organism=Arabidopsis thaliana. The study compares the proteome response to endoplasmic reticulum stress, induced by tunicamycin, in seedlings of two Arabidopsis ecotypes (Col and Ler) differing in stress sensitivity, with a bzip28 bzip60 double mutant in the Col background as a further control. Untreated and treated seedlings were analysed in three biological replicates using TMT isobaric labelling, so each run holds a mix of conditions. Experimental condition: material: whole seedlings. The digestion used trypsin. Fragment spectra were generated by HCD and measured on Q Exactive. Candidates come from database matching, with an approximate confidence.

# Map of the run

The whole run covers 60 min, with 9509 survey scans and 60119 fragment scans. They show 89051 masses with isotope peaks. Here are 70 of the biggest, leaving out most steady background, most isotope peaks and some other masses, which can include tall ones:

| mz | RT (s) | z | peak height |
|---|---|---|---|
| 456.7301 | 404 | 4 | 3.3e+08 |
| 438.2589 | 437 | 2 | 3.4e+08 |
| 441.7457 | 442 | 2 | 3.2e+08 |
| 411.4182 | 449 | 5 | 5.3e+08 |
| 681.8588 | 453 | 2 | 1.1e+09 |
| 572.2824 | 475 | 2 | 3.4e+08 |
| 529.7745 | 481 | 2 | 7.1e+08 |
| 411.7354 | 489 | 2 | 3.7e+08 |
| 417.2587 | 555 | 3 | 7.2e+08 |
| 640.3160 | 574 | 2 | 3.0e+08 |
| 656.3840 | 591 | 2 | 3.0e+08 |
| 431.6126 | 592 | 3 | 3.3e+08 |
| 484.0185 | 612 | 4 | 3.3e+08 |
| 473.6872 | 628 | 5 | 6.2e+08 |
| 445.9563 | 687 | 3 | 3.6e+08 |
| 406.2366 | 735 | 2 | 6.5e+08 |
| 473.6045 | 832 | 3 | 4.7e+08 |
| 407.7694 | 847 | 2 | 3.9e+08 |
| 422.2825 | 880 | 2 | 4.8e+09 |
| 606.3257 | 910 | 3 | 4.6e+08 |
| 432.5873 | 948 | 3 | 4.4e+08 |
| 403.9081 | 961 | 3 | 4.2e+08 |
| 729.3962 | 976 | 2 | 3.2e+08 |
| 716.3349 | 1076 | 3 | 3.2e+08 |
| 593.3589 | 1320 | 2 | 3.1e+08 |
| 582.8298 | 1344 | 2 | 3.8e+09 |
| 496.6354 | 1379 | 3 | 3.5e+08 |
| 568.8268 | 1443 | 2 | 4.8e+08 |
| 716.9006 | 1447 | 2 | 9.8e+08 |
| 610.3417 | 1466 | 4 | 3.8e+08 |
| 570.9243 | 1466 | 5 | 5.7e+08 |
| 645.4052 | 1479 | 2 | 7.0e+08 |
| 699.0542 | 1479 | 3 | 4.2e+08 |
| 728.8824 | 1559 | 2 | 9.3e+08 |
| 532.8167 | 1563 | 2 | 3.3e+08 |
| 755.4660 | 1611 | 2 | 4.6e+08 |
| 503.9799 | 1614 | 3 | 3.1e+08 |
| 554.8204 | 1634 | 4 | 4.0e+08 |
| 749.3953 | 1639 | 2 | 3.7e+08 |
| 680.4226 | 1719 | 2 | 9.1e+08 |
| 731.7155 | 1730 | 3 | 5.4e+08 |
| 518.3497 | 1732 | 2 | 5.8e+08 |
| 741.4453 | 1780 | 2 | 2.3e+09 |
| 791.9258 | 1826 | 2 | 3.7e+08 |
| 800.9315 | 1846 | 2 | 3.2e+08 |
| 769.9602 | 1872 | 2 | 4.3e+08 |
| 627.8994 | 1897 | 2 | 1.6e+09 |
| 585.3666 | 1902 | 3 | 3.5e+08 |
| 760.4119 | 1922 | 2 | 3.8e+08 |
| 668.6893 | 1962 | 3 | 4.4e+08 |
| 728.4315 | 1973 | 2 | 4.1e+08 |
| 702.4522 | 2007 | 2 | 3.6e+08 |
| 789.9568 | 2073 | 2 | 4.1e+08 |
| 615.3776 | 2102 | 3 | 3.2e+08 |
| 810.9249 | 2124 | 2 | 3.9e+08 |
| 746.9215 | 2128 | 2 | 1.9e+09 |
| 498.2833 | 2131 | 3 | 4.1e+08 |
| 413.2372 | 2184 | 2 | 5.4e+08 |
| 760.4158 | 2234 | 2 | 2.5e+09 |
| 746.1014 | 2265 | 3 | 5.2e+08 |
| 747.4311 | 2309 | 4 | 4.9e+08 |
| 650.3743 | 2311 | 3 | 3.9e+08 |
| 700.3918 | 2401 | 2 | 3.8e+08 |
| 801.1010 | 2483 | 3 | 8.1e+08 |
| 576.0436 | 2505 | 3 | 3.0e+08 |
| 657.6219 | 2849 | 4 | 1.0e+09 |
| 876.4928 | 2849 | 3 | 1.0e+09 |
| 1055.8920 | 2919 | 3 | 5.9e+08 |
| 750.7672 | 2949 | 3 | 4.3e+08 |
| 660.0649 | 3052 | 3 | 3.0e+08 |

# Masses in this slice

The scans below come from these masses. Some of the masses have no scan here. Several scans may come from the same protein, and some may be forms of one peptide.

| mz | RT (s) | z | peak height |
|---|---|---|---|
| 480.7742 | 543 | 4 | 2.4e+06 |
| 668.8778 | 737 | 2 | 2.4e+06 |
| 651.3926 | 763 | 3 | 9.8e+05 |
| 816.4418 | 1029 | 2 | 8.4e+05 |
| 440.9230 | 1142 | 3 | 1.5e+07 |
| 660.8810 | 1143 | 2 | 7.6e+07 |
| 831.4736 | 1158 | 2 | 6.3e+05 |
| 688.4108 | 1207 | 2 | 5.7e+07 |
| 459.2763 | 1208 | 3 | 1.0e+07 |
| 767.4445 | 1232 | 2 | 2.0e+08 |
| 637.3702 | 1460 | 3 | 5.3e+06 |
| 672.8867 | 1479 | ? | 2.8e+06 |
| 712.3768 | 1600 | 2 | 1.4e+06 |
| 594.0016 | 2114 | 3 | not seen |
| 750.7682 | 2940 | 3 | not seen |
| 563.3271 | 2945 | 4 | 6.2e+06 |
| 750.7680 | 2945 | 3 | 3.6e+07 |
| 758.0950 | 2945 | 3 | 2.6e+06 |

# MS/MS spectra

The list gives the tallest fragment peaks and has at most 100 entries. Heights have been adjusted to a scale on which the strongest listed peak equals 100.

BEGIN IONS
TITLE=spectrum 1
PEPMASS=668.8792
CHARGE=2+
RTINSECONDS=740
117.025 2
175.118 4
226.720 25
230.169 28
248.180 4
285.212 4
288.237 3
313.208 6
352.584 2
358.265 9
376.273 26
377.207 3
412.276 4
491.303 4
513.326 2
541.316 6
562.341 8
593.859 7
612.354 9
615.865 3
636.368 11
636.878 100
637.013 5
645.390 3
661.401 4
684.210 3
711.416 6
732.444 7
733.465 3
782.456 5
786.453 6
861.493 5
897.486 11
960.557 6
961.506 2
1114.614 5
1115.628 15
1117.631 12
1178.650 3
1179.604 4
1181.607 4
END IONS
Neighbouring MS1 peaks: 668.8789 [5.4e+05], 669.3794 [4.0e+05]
Ions assigned: 376.273 is y1+, 491.303 is y2+, 562.341 is y3+, 661.401 is y4+, 732.444 is y5+, 861.493 is y6+, 960.557 is y7+, 377.207 is b1+, 961.506 is b7+, 358.265 is y1-H2O+, 412.276 is b2-CH4SO+, 541.316 is b3-CH4SO+, 612.354 is b4-CH4SO+, 711.416 is b5-CH4SO+, 782.456 is b6-CH4SO+, 897.486 is b7-CH4SO+, 636.878 is parent-CH4SO++, 230.169 is tag ion
Peptide: [TMT6plex]-M[Oxidation]VEAVADK[TMT6plex]
Est. probability: 99%

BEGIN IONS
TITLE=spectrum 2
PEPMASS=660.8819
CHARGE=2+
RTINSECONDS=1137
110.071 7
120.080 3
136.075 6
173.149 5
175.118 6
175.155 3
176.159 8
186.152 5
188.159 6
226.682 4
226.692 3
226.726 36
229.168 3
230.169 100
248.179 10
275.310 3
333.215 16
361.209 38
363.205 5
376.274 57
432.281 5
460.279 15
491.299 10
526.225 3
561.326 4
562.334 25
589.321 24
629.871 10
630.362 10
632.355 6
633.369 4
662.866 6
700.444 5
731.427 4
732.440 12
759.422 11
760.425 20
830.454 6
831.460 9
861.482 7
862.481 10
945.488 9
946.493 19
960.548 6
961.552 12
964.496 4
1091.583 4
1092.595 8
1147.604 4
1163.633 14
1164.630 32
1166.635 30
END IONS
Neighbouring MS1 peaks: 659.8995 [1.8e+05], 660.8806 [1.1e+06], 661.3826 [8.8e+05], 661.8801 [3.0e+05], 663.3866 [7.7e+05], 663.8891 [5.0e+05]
Against scan 1, the neutral mass is about 15.99 Da lighter. The peaks in common include that scan's y1+, y2+, y3+, y5+, y6+ and y7+. Moved by the same mass: that scan's b1+ to 361.209.
Ions assigned: 376.274 is y1+, 491.299 is y2+, 562.334 is y3+, 732.440 is y5+, 861.482 is y6+, 960.548 is y7+, 361.209 is b1+, 460.279 is b2+, 589.321 is b3+, 759.422 is b5+, 830.454 is b6+, 945.488 is b7+, 333.215 is a1+, 432.281 is a2+, 561.326 is a3+, 731.427 is a5+, 230.169 is tag ion
Peptide: [TMT6plex]-MVEAVADK[TMT6plex]
Est. probability: 99%

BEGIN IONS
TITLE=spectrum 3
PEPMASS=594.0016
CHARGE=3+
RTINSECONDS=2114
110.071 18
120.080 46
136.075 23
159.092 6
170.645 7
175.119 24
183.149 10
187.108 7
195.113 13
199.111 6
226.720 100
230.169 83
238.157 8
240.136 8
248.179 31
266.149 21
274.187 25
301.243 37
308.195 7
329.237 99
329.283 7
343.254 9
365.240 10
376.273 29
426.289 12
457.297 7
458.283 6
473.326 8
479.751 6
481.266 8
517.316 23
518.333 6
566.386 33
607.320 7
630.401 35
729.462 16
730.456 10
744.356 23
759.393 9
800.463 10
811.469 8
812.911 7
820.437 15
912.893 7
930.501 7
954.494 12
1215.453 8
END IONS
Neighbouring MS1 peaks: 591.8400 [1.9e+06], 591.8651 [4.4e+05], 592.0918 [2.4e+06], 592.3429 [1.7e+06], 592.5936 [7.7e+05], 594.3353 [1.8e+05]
Ions assigned: 175.119 is y1+, 274.187 is y2+, 195.113 is y3++, 744.356 is y6+, 954.494 is y8+, 329.237 is b1+, 517.316 is b3+, 630.401 is b4+, 729.462 is b5+, 301.243 is a1+, 308.195 is PPL internal, 230.169 is tag ion, 730.456 is b5+ isotope
Peptide: [TMT6plex]-VSTLVPPLPEEDVR
Est. probability: 95%

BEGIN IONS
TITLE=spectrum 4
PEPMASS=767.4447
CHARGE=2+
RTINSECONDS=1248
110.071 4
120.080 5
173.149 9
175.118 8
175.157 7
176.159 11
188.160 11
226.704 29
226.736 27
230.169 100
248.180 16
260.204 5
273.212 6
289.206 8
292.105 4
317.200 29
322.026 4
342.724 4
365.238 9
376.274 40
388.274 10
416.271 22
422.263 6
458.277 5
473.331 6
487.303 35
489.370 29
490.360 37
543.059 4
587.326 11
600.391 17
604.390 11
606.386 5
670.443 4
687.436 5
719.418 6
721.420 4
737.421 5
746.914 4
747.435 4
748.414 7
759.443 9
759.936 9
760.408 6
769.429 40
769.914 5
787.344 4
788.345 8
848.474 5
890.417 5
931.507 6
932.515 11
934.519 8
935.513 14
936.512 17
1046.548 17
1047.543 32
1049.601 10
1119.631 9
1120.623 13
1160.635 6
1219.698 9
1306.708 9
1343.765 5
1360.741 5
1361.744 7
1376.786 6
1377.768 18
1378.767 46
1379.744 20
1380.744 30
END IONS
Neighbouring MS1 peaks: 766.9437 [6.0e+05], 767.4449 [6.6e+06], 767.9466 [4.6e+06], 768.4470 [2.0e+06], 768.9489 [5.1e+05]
Ions assigned: 376.274 is y1+, 489.370 is y2+, 604.390 is y3+, 719.418 is y4+, 934.519 is y6+, 317.200 is b1+, 416.271 is b2+, 487.303 is b3+, 600.391 is b4+, 687.436 is b5+, 289.206 is a1+, 388.274 is a2+, 230.169 is tag ion
Peptide: [TMT6plex]-SVALSQDDLK[TMT6plex]
Est. probability: 99%

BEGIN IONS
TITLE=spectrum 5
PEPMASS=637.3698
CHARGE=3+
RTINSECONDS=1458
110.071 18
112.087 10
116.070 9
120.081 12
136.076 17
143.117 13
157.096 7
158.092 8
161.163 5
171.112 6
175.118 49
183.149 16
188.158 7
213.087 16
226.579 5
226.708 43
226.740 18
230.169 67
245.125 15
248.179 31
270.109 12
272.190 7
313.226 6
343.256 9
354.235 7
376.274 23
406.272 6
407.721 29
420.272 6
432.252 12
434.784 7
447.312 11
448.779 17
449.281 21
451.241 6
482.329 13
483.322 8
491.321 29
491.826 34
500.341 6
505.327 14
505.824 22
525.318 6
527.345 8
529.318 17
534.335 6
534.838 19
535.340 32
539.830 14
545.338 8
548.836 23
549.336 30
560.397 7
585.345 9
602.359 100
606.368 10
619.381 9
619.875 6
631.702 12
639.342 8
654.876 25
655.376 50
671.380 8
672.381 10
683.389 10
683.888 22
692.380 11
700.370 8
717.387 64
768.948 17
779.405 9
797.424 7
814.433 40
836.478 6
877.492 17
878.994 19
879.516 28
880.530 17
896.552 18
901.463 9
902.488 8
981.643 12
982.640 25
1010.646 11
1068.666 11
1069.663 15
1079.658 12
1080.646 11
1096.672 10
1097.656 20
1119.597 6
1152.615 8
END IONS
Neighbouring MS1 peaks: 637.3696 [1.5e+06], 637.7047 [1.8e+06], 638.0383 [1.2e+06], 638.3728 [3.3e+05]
Ions assigned: 175.118 is y1+, 432.252 is y4+, 545.338 is y5+, 602.359 is y6+, 717.387 is y7+, 814.433 is y8+, 407.721 is y8++, 901.463 is y9+, 451.241 is y9++, 343.256 is b1+, 420.272 is b6++, 896.552 is b7+, 448.779 is b7++, 505.327 is b8++, 1096.672 is b9+, 548.836 is b9++, 654.876 is b11++, 683.389 is b12++, 158.092 is y1-NH3+, 245.125 is y2-NH3+, 585.345 is y6-NH3+, 700.370 is y7-NH3+, 797.424 is y8-NH3+, 482.329 is b2-NH3+, 879.516 is b7-NH3+, 1079.658 is b9-NH3+, 539.830 is b9-H2O++, 1068.666 is a9+, 631.702 is parent-NH3+++, 270.109 is PN[Deamidated]G internal, 112.087 is imm(R-NH3), 230.169 is tag ion, 549.336 is b9++ isotope, 880.530 is b7-NH3+ isotope, 1080.646 is b9-NH3+ isotope
Peptide: [TMT6plex]-IRPVGSGLSPN[Deamidated]GIGLSR
Est. probability: 99%

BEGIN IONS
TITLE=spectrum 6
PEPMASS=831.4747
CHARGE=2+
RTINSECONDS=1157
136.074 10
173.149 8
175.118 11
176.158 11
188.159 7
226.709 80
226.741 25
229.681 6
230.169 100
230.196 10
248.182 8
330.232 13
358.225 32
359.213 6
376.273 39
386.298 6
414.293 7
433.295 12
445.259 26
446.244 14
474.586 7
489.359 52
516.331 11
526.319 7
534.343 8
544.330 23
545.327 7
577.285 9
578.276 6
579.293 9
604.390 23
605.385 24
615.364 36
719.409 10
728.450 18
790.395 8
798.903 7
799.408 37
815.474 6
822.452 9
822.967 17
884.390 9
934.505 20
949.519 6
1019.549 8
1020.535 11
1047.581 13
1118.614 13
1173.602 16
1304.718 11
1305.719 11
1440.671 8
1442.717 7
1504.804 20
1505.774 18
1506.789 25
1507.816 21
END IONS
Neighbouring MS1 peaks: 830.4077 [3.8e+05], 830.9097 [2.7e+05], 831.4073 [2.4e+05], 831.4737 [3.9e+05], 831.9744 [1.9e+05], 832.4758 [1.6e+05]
Against scan 4, the neutral mass is about 128.06 Da heavier. The peaks in common include that scan's y1+, y2+, y3+, y4+ and y6+. Shifted by that mass: scan 4's b1+ to 445.259 (b2+ here), b2+ to 544.330 (b3+ here), b3+ to 615.364 (b4+ here), b4+ to 728.450 (b5+ here).
Ions assigned: 376.273 is y1+, 489.359 is y2+, 604.390 is y3+, 719.409 is y4+, 934.505 is y6+, 1047.581 is y7+, 1118.614 is y8+, 1304.718 is y10+, 358.225 is b1+, 445.259 is b2+, 544.330 is b3+, 615.364 is b4+, 728.450 is b5+, 815.474 is b6+, 1173.602 is b9+, 526.319 is b3-H2O+, 330.232 is a1+, 516.331 is a3+, 822.452 is parent-H2O++, 822.967 is parent-NH3++, 230.169 is tag ion, 545.327 is b3+ isotope, 1305.719 is y10+ isotope
Peptide: [TMT6plex]-QSVALSQDDLK[TMT6plex]
Est. probability: 99%

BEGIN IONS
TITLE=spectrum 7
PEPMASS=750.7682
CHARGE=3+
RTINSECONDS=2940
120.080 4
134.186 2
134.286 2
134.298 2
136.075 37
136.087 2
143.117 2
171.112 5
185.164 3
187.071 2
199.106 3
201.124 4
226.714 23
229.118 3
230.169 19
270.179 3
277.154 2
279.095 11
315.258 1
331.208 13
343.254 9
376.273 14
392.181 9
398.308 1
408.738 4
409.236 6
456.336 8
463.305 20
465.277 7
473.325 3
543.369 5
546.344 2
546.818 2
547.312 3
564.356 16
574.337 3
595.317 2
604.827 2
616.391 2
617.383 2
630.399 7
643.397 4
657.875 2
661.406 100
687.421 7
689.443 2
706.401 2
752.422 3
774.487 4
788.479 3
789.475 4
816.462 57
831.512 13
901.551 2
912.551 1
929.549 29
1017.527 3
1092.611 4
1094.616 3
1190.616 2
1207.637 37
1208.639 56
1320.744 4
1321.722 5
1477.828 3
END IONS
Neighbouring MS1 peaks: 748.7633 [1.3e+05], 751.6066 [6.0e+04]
Ions assigned: 376.273 is y1+, 463.305 is y2+, 564.356 is y3+, 661.406 is y4+, 331.208 is y4++, 774.487 is y5+, 831.512 is y6+, 343.254 is b1+, 456.336 is b2+, 543.369 is b3+, 630.399 is b4+, 687.421 is b5+, 816.462 is b6+, 929.549 is b7+, 1092.611 is b8+, 1207.637 is b9+, 546.344 is y3-H2O+, 643.397 is y4-H2O+, 315.258 is a1+, 788.479 is a6+, 901.551 is a7+, 143.117 is GI-CO internal, 171.112 is GI internal, 187.071 is GE internal, 199.106 is PT internal, 201.124 is LS internal, 229.118 is DI internal, 270.179 is IVG internal, 277.154 is LY internal, 279.095 is YD internal, 392.181 is LYD internal, 136.075 is imm(Y), 230.169 is tag ion
Peptide: [TMT6plex]-LLSSGELYDIVGIPTSK[TMT6plex]
Est. probability: 99%

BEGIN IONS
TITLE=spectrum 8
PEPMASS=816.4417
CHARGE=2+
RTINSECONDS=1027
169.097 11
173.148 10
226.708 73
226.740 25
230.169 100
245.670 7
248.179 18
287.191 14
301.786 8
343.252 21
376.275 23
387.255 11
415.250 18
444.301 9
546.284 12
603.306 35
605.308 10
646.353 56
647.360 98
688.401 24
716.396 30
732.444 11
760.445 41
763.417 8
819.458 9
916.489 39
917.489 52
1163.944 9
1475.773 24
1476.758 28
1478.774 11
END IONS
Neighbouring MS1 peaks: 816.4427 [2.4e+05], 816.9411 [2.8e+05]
Ions assigned: 376.275 is y1+, 916.489 is y7+, 287.191 is b1+, 415.250 is b2+, 546.284 is b3+, 603.306 is b4+, 716.396 is b5+, 387.255 is a2+, 688.401 is a5+, 230.169 is tag ion
Peptide: [TMT6plex]-GQMGLPGGEAEK[TMT6plex]
Est. probability: 99%

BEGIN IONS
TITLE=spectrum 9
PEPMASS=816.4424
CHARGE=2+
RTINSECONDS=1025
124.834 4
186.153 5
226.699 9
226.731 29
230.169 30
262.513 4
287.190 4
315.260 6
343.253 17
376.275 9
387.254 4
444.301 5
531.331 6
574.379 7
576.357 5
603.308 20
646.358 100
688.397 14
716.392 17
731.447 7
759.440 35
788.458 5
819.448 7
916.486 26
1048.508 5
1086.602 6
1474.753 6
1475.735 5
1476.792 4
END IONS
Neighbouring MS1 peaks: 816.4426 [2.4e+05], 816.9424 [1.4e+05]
The same precursor as scan 8 and at about the same time. Shared peaks include scan 8's b1+, b4+, b5+, y1+ and y7+.
Ions assigned: 376.275 is y1+, 576.357 is y3+, 819.448 is y6+, 916.486 is y7+, 1086.602 is y9+, 287.190 is b1+, 603.308 is b4+, 716.392 is b5+, 387.254 is a2+, 688.397 is a5+, 230.169 is tag ion
Peptide: [TMT6plex]-GQMGLPGGEAEK[TMT6plex]
Est. probability: 99%

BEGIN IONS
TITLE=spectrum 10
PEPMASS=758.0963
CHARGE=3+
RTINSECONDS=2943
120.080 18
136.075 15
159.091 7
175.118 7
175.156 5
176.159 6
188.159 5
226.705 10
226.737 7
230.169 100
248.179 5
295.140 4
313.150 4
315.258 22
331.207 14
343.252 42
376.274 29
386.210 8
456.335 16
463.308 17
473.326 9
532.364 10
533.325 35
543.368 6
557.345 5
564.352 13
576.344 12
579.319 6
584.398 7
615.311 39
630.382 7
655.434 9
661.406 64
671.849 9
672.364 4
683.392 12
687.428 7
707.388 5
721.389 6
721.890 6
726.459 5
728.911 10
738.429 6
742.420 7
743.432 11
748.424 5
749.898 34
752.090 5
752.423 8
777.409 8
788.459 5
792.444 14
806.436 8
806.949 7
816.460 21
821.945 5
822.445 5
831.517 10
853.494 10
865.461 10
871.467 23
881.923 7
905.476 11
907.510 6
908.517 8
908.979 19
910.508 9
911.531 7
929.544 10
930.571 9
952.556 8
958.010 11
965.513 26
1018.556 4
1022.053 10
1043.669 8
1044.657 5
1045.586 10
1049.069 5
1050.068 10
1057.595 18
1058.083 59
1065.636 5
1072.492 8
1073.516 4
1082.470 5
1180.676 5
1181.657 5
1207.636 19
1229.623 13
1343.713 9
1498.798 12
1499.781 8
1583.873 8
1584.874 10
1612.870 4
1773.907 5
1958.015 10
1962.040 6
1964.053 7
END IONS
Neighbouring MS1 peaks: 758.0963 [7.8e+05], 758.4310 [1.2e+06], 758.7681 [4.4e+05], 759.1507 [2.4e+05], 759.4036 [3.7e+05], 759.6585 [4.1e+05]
Against scan 7, this peptide measures about 21.98 Da heavier. Shared peaks include that scan's b6+, b7+, y1+, y2+, y3+, y4+, y4++ and y6+. Shifted by that mass: scan 7's b9+ to 1229.623.
Ions assigned: 376.274 is y1+, 463.308 is y2+, 564.352 is y3+, 661.406 is y4+, 331.207 is y4++, 831.517 is y6+, 930.571 is y7+, 1043.669 is y8+, 1180.676 is y9+, 1343.713 is y10+, 672.364 is y10++, 728.911 is y11++, 821.945 is y13++, 865.461 is y14++, 908.979 is y15++, 965.513 is y16++, 343.252 is b1+, 456.335 is b2+, 543.368 is b3+, 687.428 is b5+, 816.460 is b6+, 929.544 is b7+, 1229.623 is b9+, 1498.798 is b12+, 911.531 is b7-H2O+, 315.258 is a1+, 788.459 is a6+, 752.090 is parent-H2O+++, 752.423 is parent-NH3+++, 136.075 is imm(Y), 230.169 is tag ion, 822.445 is y13++ isotope, 1044.657 is y8+ isotope, 1499.781 is b12+ isotope
Peptide: [TMT6plex]-LLSSGELYDIVGIPTSK[TMT6plex], carrying a sodium ion in place of a proton (+21.982 Da) at an undetermined site
Est. probability: 90%

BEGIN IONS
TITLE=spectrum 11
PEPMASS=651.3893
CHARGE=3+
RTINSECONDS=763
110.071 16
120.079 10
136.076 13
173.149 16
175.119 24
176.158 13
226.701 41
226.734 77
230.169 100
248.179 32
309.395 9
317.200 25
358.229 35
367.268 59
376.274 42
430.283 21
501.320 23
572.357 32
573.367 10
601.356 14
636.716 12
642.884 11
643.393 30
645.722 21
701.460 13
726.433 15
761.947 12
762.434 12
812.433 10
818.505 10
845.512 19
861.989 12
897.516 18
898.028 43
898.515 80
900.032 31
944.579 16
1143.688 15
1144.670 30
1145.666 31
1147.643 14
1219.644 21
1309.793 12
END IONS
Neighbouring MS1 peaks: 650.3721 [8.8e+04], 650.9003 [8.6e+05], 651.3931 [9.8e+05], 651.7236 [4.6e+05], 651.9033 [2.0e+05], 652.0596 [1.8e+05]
Ions assigned: 376.274 is y1+, 367.268 is y2++, 726.433 is y10++, 761.947 is y11++, 317.200 is b1+, 430.283 is b2+, 501.320 is b3+, 572.357 is b4+, 643.393 is b5+, 1219.644 is b11+, 645.722 is parent-NH3+++, 230.169 is tag ion, 573.367 is b4+ isotope
Peptide: [TMT6plex]-SLAAATTTSADK[TMT6plex]K[TMT6plex]
Est. probability: 99%

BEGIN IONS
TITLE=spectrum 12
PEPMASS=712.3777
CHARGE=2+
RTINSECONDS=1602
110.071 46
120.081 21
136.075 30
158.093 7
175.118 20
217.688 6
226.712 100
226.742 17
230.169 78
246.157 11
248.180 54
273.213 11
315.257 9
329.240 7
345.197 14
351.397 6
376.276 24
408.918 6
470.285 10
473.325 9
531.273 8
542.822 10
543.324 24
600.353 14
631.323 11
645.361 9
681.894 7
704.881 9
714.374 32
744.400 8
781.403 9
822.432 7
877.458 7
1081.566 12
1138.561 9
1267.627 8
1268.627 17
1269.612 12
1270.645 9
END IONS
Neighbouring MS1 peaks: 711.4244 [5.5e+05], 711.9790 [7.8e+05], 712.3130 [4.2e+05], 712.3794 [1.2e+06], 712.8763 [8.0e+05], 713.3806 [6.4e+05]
Ions assigned: none made
Peptide: unidentified

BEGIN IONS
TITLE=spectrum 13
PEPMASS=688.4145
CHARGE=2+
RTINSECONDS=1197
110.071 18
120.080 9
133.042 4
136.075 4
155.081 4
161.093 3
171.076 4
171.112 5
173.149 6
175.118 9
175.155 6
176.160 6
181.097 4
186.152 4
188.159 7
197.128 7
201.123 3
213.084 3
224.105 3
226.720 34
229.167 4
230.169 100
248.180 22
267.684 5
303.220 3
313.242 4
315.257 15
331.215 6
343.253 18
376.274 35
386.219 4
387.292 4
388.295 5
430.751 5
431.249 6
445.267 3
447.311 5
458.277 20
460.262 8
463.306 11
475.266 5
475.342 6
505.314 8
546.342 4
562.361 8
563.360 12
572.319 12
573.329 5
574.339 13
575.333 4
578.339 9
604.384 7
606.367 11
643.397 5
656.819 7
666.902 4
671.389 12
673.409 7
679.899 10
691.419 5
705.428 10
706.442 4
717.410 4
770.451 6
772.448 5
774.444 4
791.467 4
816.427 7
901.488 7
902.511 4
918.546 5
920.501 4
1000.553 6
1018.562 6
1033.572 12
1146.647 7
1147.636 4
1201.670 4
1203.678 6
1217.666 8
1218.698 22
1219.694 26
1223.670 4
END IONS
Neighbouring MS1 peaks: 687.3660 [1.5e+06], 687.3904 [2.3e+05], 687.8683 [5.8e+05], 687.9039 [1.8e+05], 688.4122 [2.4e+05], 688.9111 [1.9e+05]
Ions assigned: 376.274 is y1+, 505.314 is y2+, 606.367 is y3+, 705.428 is y4+, 918.546 is y6+, 1033.572 is y7+, 343.253 is b1+, 458.277 is b2+, 572.319 is b3+, 671.389 is b4+, 770.451 is b5+, 1000.553 is b7+, 315.257 is a1+, 643.397 is a4+, 679.899 is parent-NH3++, 230.169 is tag ion, 573.329 is b3+ isotope, 706.442 is y4+ isotope
Peptide: [TMT6plex]-IDNVVTEK[TMT6plex]
Est. probability: 90%

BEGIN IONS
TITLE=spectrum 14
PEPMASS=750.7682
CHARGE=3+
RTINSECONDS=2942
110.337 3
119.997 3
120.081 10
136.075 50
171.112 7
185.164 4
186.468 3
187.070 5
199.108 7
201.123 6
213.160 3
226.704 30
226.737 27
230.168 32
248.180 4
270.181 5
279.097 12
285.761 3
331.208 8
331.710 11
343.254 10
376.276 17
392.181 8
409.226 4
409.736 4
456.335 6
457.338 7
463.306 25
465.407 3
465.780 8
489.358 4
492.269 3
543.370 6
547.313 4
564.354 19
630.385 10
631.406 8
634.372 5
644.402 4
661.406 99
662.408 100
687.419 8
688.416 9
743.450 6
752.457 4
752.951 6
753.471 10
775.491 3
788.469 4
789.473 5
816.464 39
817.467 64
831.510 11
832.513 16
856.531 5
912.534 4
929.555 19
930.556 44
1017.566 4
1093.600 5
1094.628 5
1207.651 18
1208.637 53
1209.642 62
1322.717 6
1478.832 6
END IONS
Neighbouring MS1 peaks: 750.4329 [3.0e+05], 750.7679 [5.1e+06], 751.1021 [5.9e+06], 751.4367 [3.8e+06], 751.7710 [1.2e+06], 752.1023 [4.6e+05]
The same precursor as scan 7 and at about the same time. Shared peaks include that scan's b7+, b9+, y1+, y2+, y3+, y4+, y4++ and y6+.
Ions assigned: 376.276 is y1+, 463.306 is y2+, 564.354 is y3+, 661.406 is y4+, 331.208 is y4++, 831.510 is y6+, 343.254 is b1+, 456.335 is b2+, 543.370 is b3+, 687.419 is b5+, 816.464 is b6+, 929.555 is b7+, 1207.651 is b9+, 788.469 is a6+, 171.112 is GI internal, 185.164 is IV-CO internal, 187.070 is GE internal, 199.108 is PT internal, 201.123 is LS internal, 213.160 is IV internal, 270.181 is IVG internal, 279.097 is YD internal, 392.181 is LYD internal, 136.075 is imm(Y), 230.168 is tag ion
Peptide: [TMT6plex]-LLSSGELYDIVGIPTSK[TMT6plex]
Est. probability: 99%

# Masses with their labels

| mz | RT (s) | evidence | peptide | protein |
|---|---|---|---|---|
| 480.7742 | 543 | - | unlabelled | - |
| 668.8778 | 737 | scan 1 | [TMT6plex]-M[Oxidation]VEAVADK[TMT6plex] | RPI3 |
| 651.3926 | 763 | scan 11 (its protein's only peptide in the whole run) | [TMT6plex]-SLAAATTTSADK[TMT6plex]K[TMT6plex] | LTP8 (rests on one peptide) |
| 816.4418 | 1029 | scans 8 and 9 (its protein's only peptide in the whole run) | [TMT6plex]-GQMGLPGGEAEK[TMT6plex] | MNF13.5 (rests on one peptide) |
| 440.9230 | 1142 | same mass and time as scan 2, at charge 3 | [TMT6plex]-MVEAVADK[TMT6plex] | RPI3 |
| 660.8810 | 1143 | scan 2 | [TMT6plex]-MVEAVADK[TMT6plex] | RPI3 |
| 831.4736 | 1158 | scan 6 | [TMT6plex]-QSVALSQDDLK[TMT6plex] | RPI3 |
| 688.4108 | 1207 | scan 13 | [TMT6plex]-IDNVVTEK[TMT6plex] | ABCA1 |
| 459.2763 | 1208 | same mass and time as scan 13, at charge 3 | [TMT6plex]-IDNVVTEK[TMT6plex] | ABCA1 |
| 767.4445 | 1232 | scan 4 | [TMT6plex]-SVALSQDDLK[TMT6plex] | RPI3 |
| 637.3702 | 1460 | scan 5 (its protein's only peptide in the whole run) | [TMT6plex]-IRPVGSGLSPN[Deamidated]GIGLSR | GLDH (rests on one peptide) |
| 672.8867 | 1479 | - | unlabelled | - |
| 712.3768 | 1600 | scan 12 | unlabelled | - |
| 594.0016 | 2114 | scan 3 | [TMT6plex]-VSTLVPPLPEEDVR | ABCA1 |
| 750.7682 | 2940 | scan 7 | [TMT6plex]-LLSSGELYDIVGIPTSK[TMT6plex] | RPI3 |
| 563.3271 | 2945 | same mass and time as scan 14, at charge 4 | [TMT6plex]-LLSSGELYDIVGIPTSK[TMT6plex] | RPI3 |
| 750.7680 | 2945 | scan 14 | [TMT6plex]-LLSSGELYDIVGIPTSK[TMT6plex] | RPI3 |
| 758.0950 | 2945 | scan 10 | [TMT6plex]-LLSSGELYDIVGIPTSK[TMT6plex] and a sodium ion in place of a proton (+21.982 Da), position not fixed by the fragments | RPI3 |

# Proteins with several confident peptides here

- Scans 1, 2, 4, 6, 7, 10 and 14: 4 peptides of Probable ribose-5-phosphate isomerase 3, chloroplastic (RPI3, Q9S726). These scans cover residues 39-49, 84-100 and 151-158 of its 276 residues.
- Scans 3 and 13: 2 peptides of ABC transporter A family member 1 (ABCA1, Q84M24). These scans cover residues 1566-1573 and 1765-1778 of its 1882 residues.